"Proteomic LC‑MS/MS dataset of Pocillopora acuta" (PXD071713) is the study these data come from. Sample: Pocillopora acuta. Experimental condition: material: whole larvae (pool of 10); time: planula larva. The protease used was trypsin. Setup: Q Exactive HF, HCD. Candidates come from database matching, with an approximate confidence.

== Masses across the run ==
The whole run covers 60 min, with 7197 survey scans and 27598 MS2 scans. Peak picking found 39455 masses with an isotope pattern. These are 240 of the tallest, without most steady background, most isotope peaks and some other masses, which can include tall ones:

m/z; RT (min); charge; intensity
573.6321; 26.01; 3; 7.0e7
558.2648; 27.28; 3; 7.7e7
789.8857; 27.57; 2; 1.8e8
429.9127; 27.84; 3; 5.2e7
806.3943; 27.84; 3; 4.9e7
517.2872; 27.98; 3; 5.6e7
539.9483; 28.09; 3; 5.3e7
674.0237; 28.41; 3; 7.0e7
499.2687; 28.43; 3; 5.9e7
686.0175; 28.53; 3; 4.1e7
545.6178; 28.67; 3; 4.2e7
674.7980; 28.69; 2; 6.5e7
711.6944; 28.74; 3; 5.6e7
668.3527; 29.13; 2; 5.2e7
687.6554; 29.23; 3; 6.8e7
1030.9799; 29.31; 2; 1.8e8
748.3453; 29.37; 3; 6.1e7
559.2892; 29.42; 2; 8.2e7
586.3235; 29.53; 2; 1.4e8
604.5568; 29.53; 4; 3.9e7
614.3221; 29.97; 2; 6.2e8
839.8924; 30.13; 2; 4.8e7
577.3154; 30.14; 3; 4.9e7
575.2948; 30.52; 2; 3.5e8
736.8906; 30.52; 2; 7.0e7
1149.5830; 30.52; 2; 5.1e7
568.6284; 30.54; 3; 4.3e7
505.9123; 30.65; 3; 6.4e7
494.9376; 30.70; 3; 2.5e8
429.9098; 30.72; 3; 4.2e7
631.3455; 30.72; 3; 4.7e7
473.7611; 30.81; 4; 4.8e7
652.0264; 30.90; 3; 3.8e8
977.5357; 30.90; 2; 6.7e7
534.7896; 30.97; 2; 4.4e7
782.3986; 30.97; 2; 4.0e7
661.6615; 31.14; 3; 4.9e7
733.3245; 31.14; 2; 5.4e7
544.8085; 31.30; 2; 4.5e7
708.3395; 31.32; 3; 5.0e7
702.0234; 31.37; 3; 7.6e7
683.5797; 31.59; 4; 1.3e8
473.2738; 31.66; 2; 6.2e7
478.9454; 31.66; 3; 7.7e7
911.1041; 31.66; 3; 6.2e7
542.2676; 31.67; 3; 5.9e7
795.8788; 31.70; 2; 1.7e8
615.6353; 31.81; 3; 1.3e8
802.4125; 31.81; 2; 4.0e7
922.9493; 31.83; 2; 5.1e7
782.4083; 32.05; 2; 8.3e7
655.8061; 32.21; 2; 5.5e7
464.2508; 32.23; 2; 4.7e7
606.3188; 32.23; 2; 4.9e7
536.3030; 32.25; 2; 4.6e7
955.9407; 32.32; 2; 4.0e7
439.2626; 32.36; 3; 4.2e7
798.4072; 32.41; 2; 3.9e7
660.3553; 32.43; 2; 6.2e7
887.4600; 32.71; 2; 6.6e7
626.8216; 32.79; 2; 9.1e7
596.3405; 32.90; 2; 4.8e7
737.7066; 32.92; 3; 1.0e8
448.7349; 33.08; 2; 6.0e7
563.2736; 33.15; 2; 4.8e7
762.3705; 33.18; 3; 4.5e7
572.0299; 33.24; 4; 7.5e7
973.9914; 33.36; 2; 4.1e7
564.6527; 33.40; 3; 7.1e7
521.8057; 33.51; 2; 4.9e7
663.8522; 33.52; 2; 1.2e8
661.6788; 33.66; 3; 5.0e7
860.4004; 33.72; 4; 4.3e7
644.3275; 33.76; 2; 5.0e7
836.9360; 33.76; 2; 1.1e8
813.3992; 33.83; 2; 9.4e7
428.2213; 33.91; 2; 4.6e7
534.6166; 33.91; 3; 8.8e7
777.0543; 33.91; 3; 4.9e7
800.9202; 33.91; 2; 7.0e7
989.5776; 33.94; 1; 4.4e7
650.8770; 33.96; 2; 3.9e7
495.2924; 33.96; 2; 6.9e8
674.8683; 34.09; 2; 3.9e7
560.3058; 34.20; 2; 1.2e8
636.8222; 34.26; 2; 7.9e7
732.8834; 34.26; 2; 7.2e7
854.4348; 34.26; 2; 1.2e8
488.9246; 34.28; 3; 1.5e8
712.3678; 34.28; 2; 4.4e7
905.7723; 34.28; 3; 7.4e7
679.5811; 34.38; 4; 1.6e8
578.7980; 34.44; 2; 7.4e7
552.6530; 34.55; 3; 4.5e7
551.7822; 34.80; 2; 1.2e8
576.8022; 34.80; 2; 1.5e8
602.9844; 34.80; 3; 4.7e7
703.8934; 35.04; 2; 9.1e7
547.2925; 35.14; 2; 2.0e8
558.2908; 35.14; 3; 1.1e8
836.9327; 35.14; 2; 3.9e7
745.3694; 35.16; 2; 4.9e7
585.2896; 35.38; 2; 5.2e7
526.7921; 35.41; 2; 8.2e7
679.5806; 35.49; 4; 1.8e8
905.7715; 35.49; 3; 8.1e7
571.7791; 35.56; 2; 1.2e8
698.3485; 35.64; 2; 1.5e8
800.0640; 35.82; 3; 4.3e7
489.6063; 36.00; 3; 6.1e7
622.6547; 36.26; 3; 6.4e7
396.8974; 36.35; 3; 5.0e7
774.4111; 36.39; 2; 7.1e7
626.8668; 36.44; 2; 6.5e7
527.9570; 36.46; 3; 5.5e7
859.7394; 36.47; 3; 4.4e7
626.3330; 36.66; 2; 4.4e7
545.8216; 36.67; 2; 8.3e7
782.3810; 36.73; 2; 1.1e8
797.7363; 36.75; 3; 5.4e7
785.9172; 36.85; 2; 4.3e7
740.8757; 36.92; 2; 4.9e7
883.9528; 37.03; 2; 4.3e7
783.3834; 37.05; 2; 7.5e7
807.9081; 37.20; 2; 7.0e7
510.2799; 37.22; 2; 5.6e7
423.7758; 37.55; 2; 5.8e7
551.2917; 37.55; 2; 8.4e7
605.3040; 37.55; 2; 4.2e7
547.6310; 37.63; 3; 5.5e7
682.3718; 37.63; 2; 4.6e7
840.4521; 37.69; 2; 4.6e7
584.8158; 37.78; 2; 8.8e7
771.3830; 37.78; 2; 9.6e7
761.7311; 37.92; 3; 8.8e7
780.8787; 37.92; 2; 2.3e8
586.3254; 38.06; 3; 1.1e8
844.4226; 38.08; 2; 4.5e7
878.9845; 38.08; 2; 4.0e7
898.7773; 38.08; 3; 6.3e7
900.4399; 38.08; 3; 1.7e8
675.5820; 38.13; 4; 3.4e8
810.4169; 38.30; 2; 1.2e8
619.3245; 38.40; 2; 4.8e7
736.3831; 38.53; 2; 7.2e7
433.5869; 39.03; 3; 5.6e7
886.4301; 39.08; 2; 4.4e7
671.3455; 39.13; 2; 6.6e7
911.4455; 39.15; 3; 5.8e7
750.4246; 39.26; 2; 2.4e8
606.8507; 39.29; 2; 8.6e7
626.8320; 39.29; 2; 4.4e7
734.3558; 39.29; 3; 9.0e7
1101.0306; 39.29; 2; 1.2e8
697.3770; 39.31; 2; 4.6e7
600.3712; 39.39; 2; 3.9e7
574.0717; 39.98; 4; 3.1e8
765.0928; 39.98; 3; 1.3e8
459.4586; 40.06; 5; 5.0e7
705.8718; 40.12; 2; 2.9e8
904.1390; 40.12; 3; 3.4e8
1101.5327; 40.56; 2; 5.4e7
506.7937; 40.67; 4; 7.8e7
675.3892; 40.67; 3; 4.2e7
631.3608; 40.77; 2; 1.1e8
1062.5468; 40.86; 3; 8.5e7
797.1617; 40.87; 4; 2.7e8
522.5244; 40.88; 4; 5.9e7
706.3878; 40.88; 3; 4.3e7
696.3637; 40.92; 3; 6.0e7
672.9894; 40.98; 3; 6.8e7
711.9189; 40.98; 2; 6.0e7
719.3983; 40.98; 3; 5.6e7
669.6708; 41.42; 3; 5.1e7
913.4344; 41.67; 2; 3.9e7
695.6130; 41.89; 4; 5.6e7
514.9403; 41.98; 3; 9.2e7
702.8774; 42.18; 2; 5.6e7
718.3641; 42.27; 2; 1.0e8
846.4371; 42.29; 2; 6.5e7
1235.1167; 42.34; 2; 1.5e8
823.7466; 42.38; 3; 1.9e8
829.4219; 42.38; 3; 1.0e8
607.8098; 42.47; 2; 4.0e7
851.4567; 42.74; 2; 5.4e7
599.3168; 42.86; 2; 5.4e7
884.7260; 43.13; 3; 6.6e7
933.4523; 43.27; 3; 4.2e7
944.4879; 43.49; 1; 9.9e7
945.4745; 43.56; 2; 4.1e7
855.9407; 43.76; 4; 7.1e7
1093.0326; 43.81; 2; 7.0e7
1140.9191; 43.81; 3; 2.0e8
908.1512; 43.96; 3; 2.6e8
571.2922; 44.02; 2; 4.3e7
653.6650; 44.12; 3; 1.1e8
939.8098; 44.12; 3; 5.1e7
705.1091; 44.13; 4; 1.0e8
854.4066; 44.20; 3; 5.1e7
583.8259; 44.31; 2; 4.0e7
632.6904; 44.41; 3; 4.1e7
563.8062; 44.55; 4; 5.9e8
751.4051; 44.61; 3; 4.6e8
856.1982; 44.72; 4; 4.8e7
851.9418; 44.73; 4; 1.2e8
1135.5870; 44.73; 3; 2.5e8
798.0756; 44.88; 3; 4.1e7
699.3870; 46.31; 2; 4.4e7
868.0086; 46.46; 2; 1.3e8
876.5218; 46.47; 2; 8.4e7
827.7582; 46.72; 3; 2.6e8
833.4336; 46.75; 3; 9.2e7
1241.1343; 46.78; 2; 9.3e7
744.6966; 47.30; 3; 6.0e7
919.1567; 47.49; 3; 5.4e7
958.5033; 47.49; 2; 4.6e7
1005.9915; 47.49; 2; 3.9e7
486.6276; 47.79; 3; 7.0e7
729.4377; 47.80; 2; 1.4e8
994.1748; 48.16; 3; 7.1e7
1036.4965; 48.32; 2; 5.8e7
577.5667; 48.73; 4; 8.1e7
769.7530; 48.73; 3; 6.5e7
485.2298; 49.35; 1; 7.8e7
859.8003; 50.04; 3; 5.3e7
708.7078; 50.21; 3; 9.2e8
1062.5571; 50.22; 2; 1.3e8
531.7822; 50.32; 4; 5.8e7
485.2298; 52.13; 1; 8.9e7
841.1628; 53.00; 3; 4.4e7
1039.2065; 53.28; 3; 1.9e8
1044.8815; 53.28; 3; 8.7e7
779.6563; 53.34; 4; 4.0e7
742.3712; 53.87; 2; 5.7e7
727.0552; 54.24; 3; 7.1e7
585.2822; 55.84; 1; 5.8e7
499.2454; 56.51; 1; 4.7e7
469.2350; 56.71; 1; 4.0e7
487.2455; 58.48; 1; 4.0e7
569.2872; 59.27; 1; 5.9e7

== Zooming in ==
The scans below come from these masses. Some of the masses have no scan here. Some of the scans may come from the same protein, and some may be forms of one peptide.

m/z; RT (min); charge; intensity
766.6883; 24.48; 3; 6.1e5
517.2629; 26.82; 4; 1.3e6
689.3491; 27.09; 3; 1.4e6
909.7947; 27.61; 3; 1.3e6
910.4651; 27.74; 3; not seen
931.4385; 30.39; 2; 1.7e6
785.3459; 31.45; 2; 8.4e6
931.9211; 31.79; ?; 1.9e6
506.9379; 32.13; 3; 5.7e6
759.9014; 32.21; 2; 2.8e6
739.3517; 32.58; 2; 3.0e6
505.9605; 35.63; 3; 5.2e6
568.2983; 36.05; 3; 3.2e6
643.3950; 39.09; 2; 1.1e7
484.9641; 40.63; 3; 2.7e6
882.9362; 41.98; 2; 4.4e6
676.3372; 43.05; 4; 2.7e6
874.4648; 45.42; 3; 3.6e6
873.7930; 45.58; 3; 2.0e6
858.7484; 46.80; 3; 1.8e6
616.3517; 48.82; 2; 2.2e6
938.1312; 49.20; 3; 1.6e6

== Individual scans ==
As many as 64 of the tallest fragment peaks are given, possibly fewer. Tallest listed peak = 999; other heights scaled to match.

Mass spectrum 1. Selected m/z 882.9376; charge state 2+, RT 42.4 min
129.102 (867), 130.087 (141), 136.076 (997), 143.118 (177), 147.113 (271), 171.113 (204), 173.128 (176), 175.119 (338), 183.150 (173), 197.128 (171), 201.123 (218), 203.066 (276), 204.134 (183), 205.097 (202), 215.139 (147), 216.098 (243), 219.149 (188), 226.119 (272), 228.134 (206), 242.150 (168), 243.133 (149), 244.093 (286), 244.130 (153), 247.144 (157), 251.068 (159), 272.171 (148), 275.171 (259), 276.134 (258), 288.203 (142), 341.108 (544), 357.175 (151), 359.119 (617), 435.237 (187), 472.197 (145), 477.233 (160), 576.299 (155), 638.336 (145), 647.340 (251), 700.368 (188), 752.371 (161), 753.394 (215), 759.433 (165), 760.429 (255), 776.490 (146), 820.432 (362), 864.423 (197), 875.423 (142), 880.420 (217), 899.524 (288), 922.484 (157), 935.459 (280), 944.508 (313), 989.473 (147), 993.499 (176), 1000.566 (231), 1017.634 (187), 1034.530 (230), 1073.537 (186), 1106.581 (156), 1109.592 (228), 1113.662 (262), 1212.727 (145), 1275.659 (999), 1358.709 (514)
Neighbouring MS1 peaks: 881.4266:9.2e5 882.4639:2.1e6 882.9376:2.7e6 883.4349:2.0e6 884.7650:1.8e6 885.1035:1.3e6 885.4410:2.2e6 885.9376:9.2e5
Peptide candidates:
1. DSSSIPGDFVLAVSEGGK [good]
Peak annotations: y1-H2O 129.102, y1-NH3 130.087, y1 147.113, b2 203.066, y2 204.134, int. EGG 244.093, y3-NH3 244.130, b4-H2O 359.119, y5 477.233, y6 576.299, y13++ 638.336, y7 647.340, y8 760.429, y13 1275.659

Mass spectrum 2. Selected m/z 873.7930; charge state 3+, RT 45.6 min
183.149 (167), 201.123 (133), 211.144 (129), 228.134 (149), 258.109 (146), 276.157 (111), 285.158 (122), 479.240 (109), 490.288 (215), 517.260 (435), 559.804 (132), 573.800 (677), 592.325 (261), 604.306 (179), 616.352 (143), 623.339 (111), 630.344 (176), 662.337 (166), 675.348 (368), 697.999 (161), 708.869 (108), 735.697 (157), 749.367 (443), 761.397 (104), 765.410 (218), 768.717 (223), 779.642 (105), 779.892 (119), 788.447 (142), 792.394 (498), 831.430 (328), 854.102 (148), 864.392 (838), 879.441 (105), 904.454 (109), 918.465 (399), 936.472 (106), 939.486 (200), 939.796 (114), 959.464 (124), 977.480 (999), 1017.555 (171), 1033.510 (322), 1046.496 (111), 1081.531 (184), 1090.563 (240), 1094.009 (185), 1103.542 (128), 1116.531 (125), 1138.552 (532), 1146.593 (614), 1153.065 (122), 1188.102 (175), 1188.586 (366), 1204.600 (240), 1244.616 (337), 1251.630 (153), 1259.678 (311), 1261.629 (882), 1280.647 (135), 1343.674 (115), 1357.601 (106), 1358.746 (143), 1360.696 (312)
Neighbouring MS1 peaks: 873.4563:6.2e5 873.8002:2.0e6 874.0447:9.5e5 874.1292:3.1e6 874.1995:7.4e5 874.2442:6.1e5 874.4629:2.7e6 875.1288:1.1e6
Peptide candidates:
1. LPPHFPVTQELVGNLLDSGDTLEK [firm]
Peak annotations: a2 183.149, int. VT 201.123, b2 211.144, int. NL 228.134, int. QE 258.109, y2 276.157, int. GNL 285.158, int. PPHF 479.240, y4 490.288, b10++ 573.800, b5 592.325, b11++ 630.344, y6 662.337, y7 749.367, b14++ 765.410, b7 788.447, y8 864.392, y9-H2O 959.464, y9 977.480, b9 1017.555, y10 1090.563, b10 1146.593, y11 1204.600, b11 1259.678, y12 1261.629, y13-NH3 1343.674, b12 1358.746, y13 1360.696

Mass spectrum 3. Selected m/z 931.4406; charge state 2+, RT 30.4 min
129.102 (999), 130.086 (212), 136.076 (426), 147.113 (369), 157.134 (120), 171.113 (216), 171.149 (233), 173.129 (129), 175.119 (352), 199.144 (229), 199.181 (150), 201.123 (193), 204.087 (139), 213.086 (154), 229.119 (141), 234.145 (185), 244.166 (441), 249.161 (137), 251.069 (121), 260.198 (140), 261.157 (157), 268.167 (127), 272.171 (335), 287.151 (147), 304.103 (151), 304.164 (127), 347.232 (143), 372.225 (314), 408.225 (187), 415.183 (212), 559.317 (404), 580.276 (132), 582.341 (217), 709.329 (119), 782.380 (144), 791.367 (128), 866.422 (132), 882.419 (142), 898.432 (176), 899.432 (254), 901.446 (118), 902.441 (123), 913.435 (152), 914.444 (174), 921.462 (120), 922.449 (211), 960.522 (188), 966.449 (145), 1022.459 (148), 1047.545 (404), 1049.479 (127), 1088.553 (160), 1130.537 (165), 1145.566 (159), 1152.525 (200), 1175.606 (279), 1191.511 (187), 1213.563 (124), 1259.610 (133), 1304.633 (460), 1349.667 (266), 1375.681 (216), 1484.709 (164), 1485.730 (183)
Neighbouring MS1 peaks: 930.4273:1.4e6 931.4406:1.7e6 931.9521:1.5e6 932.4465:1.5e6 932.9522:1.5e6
Peptide candidates:
1. KLVNEYM(ox)AWEGDFGGK via the M+2 peak [fair]
Peak annotations: y1-H2O 129.102, y1-NH3 130.086, Y immonium 136.076, y1 147.113, y3 261.157, y4 408.225, y6 580.276, y7 709.329, b13-H2O++ 791.367, y9 966.449, y10-CH4SO 1049.479

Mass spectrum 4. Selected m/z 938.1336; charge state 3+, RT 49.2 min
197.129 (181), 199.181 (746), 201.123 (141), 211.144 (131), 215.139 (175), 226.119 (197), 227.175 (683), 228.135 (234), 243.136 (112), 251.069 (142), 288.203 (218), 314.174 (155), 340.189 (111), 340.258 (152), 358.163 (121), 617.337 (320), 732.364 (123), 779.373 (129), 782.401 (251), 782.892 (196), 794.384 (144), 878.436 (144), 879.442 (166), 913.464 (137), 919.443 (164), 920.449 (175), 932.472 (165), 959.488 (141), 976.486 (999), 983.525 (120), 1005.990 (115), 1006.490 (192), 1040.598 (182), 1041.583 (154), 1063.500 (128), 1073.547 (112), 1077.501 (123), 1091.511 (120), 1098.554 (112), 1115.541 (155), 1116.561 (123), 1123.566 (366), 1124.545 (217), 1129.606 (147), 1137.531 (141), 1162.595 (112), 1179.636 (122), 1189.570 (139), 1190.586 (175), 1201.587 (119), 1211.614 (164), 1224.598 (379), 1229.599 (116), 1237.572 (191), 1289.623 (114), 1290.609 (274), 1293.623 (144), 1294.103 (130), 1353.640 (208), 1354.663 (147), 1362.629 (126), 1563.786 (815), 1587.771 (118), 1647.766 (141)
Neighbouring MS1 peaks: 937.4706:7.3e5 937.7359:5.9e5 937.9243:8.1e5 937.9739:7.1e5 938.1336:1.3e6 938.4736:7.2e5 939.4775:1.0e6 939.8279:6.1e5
Peptide candidates:
1. LILAEFDFNGEPLETFPFDQGKER [firm]
Peak annotations: a2 199.181, int. PL 211.144, int. LE-CO 215.139, b2 227.175, int. LE 243.136, int. LAE 314.174, int. EPL 340.189, b3 340.258, y5 617.337, y6 732.364, y13++ 782.401, y7 879.442, precursor-NH3+++ 932.472, y8 976.486, y17++ 1005.990, y17++ isotope 1006.490, y18++ 1063.500, y9 1123.566, y10 1224.598, y22++ 1293.623, y11 1353.640, y13 1563.786

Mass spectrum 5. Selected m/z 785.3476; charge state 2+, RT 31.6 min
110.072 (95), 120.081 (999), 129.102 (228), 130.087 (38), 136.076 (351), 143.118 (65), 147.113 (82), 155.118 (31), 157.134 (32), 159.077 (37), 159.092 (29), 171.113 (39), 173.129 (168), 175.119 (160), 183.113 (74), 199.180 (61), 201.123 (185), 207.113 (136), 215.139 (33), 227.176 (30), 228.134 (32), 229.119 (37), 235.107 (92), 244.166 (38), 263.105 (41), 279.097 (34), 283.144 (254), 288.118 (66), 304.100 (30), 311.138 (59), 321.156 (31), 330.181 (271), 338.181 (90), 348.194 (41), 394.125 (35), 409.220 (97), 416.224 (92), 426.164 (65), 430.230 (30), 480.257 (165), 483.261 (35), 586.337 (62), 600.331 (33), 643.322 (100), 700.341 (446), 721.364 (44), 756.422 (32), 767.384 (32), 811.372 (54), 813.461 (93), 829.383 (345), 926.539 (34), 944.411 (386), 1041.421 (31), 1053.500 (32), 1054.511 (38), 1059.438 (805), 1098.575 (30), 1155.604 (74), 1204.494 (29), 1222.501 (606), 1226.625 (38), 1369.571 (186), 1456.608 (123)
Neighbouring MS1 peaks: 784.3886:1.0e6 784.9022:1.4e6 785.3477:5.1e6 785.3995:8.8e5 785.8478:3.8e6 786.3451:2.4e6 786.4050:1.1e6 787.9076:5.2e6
Peptide candidates:
1. LSFYDDEGYAAYR [firm]
Peak annotations: F immonium 120.081, Y immonium 136.076, a2 173.129, y1 175.119, b2-H2O 183.113, b2 201.123, int. SF-CO 207.113, int. SF 235.107, int. YD 279.097, int. FY-CO 283.144, int. FY 311.138, y2-NH3 321.156, b3-H2O 330.181, y2 338.181, b3 348.194, int. YDD 394.125, y3 409.220, int. FYD 426.164, y4 480.257, y5 643.322, y6 700.341, y7-H2O 811.372, y7 829.383, y8 944.411, y9-H2O 1041.421, y9 1059.438, y10-H2O 1204.494, y10 1222.501, y11 1369.571, y12 1456.608

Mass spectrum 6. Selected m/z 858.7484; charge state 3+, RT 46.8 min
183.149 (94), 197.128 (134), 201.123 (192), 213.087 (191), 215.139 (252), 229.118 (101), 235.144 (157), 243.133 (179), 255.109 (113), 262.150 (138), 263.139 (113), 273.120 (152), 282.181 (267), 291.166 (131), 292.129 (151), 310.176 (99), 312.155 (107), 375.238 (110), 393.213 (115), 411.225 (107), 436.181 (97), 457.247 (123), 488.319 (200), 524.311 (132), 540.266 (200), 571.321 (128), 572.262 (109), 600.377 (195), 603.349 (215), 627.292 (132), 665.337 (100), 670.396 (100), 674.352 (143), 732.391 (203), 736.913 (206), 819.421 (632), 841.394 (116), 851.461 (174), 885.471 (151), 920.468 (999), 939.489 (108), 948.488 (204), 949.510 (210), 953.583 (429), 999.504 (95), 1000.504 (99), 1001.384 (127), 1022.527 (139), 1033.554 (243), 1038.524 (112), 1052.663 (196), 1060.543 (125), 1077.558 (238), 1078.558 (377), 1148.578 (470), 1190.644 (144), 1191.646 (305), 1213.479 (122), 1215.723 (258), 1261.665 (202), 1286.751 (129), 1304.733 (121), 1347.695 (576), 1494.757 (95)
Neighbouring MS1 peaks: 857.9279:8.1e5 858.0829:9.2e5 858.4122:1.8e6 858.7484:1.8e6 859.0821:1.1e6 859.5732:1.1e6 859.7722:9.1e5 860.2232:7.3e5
Peptide candidates:
1. GSQYQIGENTFPDLHSIIDFYK via the M+2 peak [tentative]
2. GSQYQIGEN(deam)TFPDLHSIIDFYK via the M+1 peak [speculative]
3. GSQYQ(deam)IGENTFPDLHSIIDFYK via the M+1 peak [speculative]
The 1 Da shift has two readings: isotope or deamidation.
Peak annotations, assuming the first: b3-H2O 255.109, b3 273.120, y2 310.176, b4 436.181, y3 457.247, y4 572.262, y11-H2O++ 665.337, y11++ 674.352, y7 885.471, y8 1022.527, y11 1347.695, y12 1494.757

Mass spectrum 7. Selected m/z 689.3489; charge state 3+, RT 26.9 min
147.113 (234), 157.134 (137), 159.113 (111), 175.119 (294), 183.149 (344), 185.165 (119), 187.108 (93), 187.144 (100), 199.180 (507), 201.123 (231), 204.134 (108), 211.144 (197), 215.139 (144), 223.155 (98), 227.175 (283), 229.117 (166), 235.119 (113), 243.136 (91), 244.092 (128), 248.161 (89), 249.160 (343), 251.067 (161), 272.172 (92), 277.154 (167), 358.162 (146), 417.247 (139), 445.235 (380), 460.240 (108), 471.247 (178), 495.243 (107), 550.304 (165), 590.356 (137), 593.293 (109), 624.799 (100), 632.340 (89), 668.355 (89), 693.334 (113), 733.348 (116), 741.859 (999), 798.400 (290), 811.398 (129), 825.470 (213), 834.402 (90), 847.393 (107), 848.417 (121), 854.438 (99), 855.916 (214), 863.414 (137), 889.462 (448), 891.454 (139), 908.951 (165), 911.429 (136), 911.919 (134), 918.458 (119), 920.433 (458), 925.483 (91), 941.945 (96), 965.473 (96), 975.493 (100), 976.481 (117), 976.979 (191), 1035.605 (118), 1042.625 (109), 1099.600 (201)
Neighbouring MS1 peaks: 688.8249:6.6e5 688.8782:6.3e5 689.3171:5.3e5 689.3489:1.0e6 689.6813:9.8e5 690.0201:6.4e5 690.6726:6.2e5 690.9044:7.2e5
Peptide candidates:
1. ILEDIPHYGQ(deam)NRPDLER [tentative]
2. ILEDIPHYGQN(deam)RPDLER [tentative]
Same sequence; the site is what is uncertain.
Peak annotations, assuming the first: y1 175.119, a2 199.180, b2 227.175, int. LED 358.162, y3 417.247, b4 471.247, y10++ 624.799, y11++ 693.334, y12-NH3++ 733.348, y12++ 741.859, y13++ 798.400, y14-NH3++ 847.393, y14++ 855.916, y15-H2O++ 911.429, y15-NH3++ 911.919, y15++ 920.433, y16++ 976.979

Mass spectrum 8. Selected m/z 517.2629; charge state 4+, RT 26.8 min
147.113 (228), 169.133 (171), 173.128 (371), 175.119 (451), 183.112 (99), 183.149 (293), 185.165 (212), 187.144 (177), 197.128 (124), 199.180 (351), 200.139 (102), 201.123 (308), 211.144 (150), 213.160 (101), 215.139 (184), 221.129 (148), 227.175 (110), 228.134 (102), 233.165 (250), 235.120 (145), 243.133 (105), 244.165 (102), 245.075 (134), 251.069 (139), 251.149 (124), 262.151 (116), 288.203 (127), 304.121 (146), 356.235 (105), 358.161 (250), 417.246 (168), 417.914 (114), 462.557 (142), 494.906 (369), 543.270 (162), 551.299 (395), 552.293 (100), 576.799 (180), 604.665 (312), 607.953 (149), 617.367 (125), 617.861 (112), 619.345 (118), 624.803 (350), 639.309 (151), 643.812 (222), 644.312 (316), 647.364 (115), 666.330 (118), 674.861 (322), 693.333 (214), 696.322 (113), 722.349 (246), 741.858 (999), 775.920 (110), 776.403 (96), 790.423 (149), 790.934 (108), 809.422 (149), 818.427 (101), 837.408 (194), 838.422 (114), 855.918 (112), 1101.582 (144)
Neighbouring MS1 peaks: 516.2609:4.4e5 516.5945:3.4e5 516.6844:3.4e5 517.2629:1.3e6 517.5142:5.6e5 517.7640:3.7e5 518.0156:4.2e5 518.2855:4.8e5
Peptide candidates:
1. ILEDIPHYGQN(deam)RPDLER [tentative]
2. ILEDIPHYGQ(deam)NRPDLER [tentative]
Same sequence; the site is what is uncertain.
Peak annotations, assuming the first: y1 175.119, a2 199.180, b2 227.175, int. LED 358.161, y3 417.246, y11+++ 462.557, y12+++ 494.906, y9++ 543.270, y10++ 624.803, y11++ 693.333, y12++ 741.858, y14++ 855.918

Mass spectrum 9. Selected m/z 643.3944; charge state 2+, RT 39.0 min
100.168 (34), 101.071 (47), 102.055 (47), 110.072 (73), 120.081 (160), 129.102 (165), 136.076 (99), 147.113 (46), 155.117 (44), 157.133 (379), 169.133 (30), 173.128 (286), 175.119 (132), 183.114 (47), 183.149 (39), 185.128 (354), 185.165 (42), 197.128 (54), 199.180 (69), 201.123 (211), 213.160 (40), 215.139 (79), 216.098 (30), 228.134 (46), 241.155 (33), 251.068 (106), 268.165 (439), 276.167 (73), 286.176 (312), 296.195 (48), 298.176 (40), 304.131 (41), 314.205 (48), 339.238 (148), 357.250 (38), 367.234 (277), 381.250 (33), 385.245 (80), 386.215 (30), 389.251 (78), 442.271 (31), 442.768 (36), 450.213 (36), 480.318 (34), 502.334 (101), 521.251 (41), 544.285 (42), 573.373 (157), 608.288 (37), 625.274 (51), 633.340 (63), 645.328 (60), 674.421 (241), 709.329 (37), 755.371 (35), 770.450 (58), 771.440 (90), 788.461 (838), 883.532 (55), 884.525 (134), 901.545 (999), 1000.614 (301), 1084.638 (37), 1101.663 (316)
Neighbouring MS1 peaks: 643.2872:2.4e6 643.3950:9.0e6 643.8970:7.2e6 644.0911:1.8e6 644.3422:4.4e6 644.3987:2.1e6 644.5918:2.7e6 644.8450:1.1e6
Peptide candidates:
1. ALTVLNTALLTR [firm]
Peak annotations: a2 157.133, int. TV-CO 173.128, y1 175.119, int. TV-H2O 183.114, b2 185.128, int. VL-CO 185.165, int. LT-H2O 197.128, int. TV 201.123, int. VL 213.160, int. LT 215.139, int. NT 216.098, int. LN 228.134, b3-H2O 268.165, y2 276.167, b3 286.176, int. LTV-H2O 296.195, int. LTV 314.205, a4 357.250, b4-H2O 367.234, b4 385.245, y3 389.251, y8-H2O++ 442.271, y8-NH3++ 442.768, b5-H2O 480.318, y4 502.334, y5 573.373, y6 674.421, y7-H2O 770.450, y7-NH3 771.440, y7 788.461, y8-H2O 883.532, y8-NH3 884.525, y8 901.545, y9 1000.614, y10-NH3 1084.638, y10 1101.663

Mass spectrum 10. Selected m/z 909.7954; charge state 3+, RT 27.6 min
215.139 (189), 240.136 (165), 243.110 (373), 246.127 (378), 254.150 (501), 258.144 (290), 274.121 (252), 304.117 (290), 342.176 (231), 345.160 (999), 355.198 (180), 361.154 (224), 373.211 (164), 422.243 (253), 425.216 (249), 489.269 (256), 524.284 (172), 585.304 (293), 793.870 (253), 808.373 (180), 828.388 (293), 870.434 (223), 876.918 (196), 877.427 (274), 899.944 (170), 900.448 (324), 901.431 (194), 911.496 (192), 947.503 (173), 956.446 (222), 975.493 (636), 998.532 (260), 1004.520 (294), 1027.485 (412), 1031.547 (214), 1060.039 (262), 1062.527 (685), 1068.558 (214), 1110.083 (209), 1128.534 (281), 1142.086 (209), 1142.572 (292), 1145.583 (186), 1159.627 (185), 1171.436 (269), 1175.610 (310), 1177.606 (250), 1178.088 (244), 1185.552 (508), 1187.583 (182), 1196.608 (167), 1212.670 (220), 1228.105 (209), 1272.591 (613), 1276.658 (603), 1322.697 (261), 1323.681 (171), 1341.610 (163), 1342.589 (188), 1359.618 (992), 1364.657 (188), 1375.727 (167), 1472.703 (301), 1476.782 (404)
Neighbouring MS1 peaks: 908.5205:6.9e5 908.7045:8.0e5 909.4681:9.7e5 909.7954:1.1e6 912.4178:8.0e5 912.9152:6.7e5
Peptide candidates:
1. ASITAM(ox)QNTTQQIYKDQSLVNVEK via the M+1 peak [good]
Peak annotations: b3-H2O 254.150, y2-H2O 258.144, b4-H2O 355.198, b4 373.211, y4 489.269, b9-CH4SO 870.434, y16++ 947.503, y17++ 1004.520, y9 1031.547, y18-NH3++ 1060.039, y18++ 1068.558, y19++ 1142.086, y10 1159.627, y20++ 1177.606, y21++ 1228.105, y11 1322.697

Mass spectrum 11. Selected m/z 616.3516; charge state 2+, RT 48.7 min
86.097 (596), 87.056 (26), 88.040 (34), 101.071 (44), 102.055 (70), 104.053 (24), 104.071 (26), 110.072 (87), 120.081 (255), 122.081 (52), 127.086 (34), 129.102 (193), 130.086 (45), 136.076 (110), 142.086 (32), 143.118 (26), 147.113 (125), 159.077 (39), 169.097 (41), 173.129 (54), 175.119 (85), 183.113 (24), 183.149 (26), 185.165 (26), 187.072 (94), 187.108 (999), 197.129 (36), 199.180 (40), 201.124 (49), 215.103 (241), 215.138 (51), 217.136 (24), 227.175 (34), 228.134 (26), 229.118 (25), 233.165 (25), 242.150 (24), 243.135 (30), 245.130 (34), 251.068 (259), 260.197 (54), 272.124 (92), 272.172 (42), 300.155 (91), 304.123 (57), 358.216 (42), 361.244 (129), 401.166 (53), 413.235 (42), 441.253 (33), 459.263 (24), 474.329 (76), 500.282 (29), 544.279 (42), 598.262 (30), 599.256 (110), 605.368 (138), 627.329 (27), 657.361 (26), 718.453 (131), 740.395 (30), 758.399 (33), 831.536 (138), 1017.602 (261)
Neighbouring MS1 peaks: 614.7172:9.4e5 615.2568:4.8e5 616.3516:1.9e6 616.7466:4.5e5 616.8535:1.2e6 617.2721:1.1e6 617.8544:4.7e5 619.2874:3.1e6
Peptide candidates:
1. DVGELLMITLK [firm]
Peak annotations: L/I immonium 86.097, a1 88.040, E immonium 102.055, M immonium 104.053, y1-H2O 129.102, y1-NH3 130.086, y1 147.113, int. GE-CO 159.077, int. GE 187.072, a2 187.108, int. IT-H2O 197.129, int. LL-CO 199.180, b2 215.103, int. IT 215.138, int. LM-CO 217.136, int. LL 227.175, int. EL 243.135, int. LM 245.130, y2 260.197, b3 272.124, int. GEL 300.155, int. LLM 358.216, y3 361.244, b4 401.166, int. LMIT 459.263, y4 474.329, y5 605.368, b6 627.329, y6 718.453, y7 831.536, y9 1017.602

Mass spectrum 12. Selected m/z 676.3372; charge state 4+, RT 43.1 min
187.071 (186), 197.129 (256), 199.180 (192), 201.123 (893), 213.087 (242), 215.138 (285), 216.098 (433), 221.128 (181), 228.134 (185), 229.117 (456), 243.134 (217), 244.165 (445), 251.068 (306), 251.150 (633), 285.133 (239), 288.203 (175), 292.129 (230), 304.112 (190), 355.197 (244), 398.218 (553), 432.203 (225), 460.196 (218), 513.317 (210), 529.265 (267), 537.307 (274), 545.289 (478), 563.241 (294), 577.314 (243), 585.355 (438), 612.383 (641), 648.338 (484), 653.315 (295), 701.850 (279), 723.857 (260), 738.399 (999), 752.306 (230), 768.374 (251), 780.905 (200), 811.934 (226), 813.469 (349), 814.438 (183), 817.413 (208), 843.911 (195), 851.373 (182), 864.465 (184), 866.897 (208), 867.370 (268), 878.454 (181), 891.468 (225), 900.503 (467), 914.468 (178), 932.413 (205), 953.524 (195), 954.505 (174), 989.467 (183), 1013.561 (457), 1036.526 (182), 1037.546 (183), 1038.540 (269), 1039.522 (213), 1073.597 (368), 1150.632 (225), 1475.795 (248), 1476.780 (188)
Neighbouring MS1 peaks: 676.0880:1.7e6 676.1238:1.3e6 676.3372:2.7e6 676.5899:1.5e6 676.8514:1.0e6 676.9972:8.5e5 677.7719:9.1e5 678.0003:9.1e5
Peptide candidates:
1. GSQYQIGENTFPDLHSIIDFYKK via the M+2 peak [tentative]
2. GSQYQIGEN(deam)TFPDLHSIIDFYKK via the M+1 peak [speculative]
The 1 Da shift has two readings: isotope or deamidation.
Peak annotations, assuming the first: y6-H2O++ 398.218, y12++ 738.399, y13++ 811.934, y8 1013.561, y9 1150.632, y12 1475.795

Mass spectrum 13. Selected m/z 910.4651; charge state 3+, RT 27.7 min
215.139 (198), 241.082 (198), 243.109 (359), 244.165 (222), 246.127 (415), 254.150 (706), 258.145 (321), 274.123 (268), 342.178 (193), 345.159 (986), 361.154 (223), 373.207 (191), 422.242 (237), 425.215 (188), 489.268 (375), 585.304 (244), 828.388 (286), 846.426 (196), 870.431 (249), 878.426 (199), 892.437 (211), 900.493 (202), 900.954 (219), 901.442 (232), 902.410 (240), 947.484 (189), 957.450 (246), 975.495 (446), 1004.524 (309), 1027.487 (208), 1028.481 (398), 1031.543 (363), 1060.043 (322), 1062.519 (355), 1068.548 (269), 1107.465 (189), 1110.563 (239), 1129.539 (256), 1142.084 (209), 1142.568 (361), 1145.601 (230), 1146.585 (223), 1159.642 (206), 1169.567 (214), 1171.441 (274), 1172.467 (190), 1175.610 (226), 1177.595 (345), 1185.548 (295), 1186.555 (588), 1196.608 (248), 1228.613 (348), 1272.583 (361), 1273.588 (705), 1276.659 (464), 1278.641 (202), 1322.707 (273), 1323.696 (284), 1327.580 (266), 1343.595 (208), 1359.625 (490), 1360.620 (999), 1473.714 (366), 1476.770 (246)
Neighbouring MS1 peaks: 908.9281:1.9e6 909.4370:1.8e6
Peptide candidates:
1. ASITAM(ox)QNTTQQIYKDQSLVNVEK via the M+3 peak [good]
Peak annotations: a3 244.165, b3-H2O 254.150, y2-H2O 258.145, b4 373.207, y4 489.268, b9-CH4SO 870.431, y16++ 947.484, y17++ 1004.524, y9 1031.543, y18-NH3++ 1060.043, y18++ 1068.548, b20-H2O++ 1110.563, y19++ 1142.084, y10 1159.642, y20++ 1177.595, b12-H2O 1273.588, y11 1322.707

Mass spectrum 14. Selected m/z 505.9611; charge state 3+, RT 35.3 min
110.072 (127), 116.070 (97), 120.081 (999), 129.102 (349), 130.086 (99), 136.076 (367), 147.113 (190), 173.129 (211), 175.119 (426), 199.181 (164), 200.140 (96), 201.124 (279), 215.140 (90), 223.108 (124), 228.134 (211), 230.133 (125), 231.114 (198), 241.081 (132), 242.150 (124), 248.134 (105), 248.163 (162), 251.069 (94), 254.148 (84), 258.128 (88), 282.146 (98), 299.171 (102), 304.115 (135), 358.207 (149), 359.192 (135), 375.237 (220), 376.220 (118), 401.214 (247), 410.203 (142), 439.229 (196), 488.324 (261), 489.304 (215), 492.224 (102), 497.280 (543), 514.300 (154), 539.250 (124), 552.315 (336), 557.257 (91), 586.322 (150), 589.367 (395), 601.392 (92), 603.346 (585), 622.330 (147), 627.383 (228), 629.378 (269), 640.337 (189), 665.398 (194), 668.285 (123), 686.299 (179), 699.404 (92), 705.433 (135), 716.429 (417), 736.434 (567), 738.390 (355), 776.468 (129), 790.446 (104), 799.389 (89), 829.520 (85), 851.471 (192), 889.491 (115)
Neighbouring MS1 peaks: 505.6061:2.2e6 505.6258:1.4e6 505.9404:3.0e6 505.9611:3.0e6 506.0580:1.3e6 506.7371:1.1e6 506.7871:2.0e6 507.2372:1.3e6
Peptide candidates:
1. LRVPYPYLLPER [firm]
Peak annotations: Y immonium 136.076, y1 175.119, y3 401.214, y4 514.300, y5 627.383, b5 629.378, y6 790.446, b7 889.491

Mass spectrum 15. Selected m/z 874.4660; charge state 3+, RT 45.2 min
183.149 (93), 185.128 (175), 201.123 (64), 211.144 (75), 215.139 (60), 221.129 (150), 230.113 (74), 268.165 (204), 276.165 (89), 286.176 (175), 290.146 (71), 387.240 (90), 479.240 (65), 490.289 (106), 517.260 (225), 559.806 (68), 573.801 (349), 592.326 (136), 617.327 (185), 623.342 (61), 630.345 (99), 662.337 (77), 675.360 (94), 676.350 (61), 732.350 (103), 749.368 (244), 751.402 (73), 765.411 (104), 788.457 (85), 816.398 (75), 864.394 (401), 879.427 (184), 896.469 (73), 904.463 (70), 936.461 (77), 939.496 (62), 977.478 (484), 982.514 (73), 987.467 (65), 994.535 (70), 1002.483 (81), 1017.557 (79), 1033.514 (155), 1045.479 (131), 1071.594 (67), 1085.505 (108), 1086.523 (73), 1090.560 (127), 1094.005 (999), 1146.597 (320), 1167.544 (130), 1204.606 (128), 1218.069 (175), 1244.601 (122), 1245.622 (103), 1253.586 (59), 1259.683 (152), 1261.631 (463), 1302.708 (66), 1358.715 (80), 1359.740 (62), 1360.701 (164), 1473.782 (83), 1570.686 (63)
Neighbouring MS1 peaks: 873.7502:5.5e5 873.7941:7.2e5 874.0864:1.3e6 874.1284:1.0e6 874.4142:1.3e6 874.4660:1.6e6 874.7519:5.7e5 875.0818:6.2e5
Peptide candidates:
1. LPPHFPVTQELVGNLLDSGDTLEK via the M+2 peak [firm]
Peak annotations: a2 183.149, int. VT 201.123, b2 211.144, int. TL 215.139, int. TQ 230.113, int. PPHF 479.240, y4 490.289, b10++ 573.801, b5 592.326, b11++ 630.345, y6 662.337, int. PPHFPV 675.360, y7-NH3 732.350, y7 749.368, b14++ 765.411, b7 788.457, y8 864.394, y9 977.478, b9 1017.557, y10 1090.560, b10 1146.597, y11 1204.606, y12-NH3 1244.601, b11 1259.683, y12 1261.631, y13 1360.701, y14 1473.782

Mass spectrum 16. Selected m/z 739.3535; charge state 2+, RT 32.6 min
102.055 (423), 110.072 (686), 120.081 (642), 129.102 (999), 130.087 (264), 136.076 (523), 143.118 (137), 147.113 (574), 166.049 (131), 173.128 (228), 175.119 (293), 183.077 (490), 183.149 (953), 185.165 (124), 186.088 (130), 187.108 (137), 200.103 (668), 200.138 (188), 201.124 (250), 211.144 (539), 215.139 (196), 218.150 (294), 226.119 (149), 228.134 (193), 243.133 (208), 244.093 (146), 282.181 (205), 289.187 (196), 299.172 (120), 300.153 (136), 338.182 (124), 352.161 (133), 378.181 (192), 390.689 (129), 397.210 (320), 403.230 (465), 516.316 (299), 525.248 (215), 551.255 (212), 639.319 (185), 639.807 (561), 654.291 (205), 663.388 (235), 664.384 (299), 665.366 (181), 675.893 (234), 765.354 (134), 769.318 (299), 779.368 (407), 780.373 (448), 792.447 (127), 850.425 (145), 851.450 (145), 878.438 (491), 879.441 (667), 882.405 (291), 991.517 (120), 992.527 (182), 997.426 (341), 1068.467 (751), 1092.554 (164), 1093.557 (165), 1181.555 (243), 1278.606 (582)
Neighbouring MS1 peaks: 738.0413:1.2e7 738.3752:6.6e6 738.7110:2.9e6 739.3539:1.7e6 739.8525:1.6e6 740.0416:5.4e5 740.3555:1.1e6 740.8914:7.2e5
Peptide candidates:
1. AQPLADIDEFC(cam)AK [firm]
Peak annotations: E immonium 102.055, F immonium 120.081, y1-H2O 129.102, y1-NH3 130.087, y1 147.113, b2-NH3 183.077, b2 200.103, y2-H2O 200.138, y2-NH3 201.124, y2 218.150, int. PLA 282.181, int. LAD 300.153, y3 378.181, int. PLAD 397.210, y4 525.248, y11++ 639.807, y5 654.291, y6 769.318, y7 882.405, y8 997.426, y9 1068.467, y10 1181.555, y11 1278.606

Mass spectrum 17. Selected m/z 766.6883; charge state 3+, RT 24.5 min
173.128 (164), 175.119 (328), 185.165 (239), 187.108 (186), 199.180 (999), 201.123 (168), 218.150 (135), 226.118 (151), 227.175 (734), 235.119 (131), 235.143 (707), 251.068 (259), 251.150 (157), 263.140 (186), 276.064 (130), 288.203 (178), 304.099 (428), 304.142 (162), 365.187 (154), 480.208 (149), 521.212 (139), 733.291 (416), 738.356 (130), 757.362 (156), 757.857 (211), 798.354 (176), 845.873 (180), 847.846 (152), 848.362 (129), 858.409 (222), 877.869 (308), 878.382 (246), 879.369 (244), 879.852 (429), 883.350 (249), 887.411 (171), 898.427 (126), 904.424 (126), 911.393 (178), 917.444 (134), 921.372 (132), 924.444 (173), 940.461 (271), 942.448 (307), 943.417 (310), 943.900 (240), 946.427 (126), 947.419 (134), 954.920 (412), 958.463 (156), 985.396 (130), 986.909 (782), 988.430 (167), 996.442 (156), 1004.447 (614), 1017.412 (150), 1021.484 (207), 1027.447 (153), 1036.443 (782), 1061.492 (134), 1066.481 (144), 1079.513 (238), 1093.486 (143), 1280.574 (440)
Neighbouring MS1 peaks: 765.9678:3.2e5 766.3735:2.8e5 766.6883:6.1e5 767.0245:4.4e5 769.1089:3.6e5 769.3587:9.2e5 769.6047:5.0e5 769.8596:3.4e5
Peptide candidates:
1. LLVSMC(cam)QGNRDETNTVDM(ox)AK [good]
Peak annotations: a2 199.180, y2-NH3 201.123, y2 218.150, b2 227.175, y3 365.187, y4 480.208, y15-CH4SO++ 845.873, y15++ 877.869, y8-NH3 878.382, y17++ 986.909, y18-CH4SO++ 1004.447, y18-H2O++ 1027.447, y18++ 1036.443

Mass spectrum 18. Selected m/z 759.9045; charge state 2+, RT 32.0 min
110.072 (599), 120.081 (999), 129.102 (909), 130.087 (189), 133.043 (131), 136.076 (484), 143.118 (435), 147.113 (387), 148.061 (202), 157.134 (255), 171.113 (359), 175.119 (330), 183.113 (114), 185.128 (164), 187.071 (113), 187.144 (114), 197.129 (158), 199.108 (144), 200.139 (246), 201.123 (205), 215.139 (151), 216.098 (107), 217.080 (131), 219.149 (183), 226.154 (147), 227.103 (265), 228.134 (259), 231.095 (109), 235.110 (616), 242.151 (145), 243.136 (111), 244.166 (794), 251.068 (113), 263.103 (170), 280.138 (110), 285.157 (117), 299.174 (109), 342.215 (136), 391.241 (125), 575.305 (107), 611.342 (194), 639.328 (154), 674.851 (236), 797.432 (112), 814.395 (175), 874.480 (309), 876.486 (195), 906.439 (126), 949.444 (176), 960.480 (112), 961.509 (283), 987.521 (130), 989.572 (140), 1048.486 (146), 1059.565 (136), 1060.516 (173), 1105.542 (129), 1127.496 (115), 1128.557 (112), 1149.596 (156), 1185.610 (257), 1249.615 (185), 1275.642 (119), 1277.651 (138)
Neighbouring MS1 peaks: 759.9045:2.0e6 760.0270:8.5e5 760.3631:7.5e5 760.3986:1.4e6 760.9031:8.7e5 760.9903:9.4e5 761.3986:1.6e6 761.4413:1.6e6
Peptide candidates:
1. GIAGAC(cam)IEDKLFPK [firm]
Peak annotations: F immonium 120.081, y1-H2O 129.102, y1-NH3 130.087, C(cam) immonium 133.043, a2 143.118, y1 147.113, b2 171.113, y2-H2O 226.154, b3 242.151, y2 244.166, b4 299.174, y3 391.241, y9++ 575.305, y11++ 639.328, y12++ 674.851, y7 876.486, y8 989.572, b11 1128.557, y9 1149.596, b12 1275.642, y11 1277.651

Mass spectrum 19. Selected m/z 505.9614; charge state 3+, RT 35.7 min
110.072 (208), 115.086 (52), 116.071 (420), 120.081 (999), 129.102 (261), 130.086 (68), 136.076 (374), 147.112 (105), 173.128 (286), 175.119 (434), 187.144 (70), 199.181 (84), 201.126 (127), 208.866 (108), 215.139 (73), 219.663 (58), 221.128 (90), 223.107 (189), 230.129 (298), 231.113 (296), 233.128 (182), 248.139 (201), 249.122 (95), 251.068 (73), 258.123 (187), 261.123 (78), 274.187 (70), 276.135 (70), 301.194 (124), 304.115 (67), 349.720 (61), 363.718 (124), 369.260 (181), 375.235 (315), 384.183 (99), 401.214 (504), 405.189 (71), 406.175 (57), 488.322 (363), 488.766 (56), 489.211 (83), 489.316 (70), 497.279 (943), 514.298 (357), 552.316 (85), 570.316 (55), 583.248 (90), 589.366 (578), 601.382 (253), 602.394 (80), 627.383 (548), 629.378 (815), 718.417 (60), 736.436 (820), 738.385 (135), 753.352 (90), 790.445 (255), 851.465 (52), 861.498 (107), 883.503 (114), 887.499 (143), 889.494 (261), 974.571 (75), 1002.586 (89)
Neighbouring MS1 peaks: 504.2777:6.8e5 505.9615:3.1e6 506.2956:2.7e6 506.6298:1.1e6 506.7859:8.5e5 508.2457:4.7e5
The same precursor as scan 14 and at about the same time. Recurring here: that scan's b5, b7, y1, y3, y4, y5 and y6.
Peptide candidates:
1. LRVPYPYLLPER [firm]
Peak annotations: Y immonium 136.076, y1 175.119, b6++ 363.718, b3 369.260, y3-NH3 384.183, y3 401.214, y4 514.298, a5 601.382, y5 627.383, b5 629.378, y6 790.445, a7 861.498, y7 887.499, b7 889.494, b8 1002.586

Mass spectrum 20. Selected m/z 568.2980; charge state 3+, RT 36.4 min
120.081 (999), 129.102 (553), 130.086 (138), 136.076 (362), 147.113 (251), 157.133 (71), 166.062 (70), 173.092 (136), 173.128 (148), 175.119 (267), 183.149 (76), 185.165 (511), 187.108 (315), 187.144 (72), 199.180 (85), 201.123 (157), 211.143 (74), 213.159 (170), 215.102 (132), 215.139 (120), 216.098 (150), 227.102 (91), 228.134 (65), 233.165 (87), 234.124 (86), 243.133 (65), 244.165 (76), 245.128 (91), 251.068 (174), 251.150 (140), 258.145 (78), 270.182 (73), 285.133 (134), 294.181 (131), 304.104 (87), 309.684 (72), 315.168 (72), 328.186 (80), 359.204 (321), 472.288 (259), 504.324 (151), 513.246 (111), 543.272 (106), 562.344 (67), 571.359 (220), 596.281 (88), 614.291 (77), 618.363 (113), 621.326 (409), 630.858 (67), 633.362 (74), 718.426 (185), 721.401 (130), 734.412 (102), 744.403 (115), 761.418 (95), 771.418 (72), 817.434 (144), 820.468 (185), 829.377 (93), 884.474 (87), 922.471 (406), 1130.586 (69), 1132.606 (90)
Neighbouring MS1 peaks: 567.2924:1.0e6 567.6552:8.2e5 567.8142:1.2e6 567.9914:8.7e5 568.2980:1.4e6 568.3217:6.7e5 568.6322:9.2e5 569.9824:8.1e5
Peptide candidates:
1. HFLDTTNLQEPLFK [firm]
Peak annotations: F immonium 120.081, y1-H2O 129.102, y1-NH3 130.086, y1 147.113, b2 285.133, y2 294.181, y4 504.324, b4 513.246, b5-H2O 596.281, b5 614.291, y5 633.362, y6-NH3 744.403, y6 761.418, b7 829.377

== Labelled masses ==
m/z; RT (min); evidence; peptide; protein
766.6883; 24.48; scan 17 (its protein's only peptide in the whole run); LLVSMC(cam)QGNRDETNTVDM(ox)AK; Annexin (A0A3M6UZ63) (rests on one peptide)
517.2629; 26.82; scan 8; ILEDIPHYGQN(deam)RPDLER (site uncertain); Uncharacterized protein (A0AAU9W1E8)
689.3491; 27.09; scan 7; ILEDIPHYGQ(deam)NRPDLER (site uncertain); Uncharacterized protein (A0AAU9W1E8)
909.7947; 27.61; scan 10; ASITAM(ox)QNTTQQIYKDQSLVNVEK via the M+1 peak; phosphoenolpyruvate mutase (A0A3M6T8N3)
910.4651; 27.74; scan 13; ASITAM(ox)QNTTQQIYKDQSLVNVEK via the M+3 peak; phosphoenolpyruvate mutase (A0A3M6T8N3)
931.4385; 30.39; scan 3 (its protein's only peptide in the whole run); KLVNEYM(ox)AWEGDFGGK via the M+2 peak (uncertain); THUMP domain-containing protein (A0A3M6THB3), if the peptide is right (rests on one peptide)
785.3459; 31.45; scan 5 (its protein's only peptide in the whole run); LSFYDDEGYAAYR; Translocon-associated protein subunit delta (A0A3M6UH72) (rests on one peptide)
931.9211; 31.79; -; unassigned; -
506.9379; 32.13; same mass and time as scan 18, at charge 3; GIAGAC(cam)IEDKLFPK; phosphoenolpyruvate mutase (A0A3M6T8N3)
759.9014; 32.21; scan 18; GIAGAC(cam)IEDKLFPK; phosphoenolpyruvate mutase (A0A3M6T8N3)
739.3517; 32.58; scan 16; AQPLADIDEFC(cam)AK; phosphoenolpyruvate mutase (A0A3M6T8N3)
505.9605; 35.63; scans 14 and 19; LRVPYPYLLPER; Uncharacterized protein (A0AAU9W1E8)
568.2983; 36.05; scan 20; HFLDTTNLQEPLFK; Crk-like protein (A0A3M6UF66)
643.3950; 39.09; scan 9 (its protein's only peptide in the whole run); ALTVLNTALLTR; THUMP domain-containing protein (A0A3M6THB3) (rests on one peptide)
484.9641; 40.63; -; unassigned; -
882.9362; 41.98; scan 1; DSSSIPGDFVLAVSEGGK; Crk-like protein (A0A3M6UF66)
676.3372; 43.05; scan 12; GSQYQIGENTFPDLHSIIDFYKK via the M+2 peak (only a guess); Crk-like protein (A0A3M6UF66), if the peptide is right
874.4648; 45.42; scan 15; LPPHFPVTQELVGNLLDSGDTLEK via the M+2 peak; Uncharacterized protein (A0AAU9W1E8)
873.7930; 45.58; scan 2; LPPHFPVTQELVGNLLDSGDTLEK; Uncharacterized protein (A0AAU9W1E8)
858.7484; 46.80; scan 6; GSQYQIGENTFPDLHSIIDFYK via the M+2 peak (uncertain); Crk-like protein (A0A3M6UF66)
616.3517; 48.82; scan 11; DVGELLMITLK; Uncharacterized protein (A0AAU9W1E8)
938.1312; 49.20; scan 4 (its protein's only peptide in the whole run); LILAEFDFNGEPLETFPFDQGKER; Sulfide:quinone oxidoreductase, mitochondrial (A0A3M6V267) (rests on one peptide)

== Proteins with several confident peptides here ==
- Scans 1, 6 and 20: 3 peptides of Crk-like protein (pdam_00007965, A0A3M6UF66, Pocillopora damicornis). These scans cover residues 37-54, 64-85 and 87-100 of its 284 residues. Scan 12 may belong here too.
- Scans 2, 7, 8, 11, 14, 15 and 19: 4 peptides of Uncharacterized protein (PMEA_00029146, A0AAU9W1E8, Pocillopora meandrina). These scans cover residues 61-71, 249-272, 286-302 and 659-670 of its 677 residues.
- Scans 10, 13, 16 and 18: 3 peptides of phosphoenolpyruvate mutase (pdam_00006616, A0A3M6T8N3, Pocillopora damicornis). These scans cover residues 137-150, 159-171 and 274-297 of its 325 residues.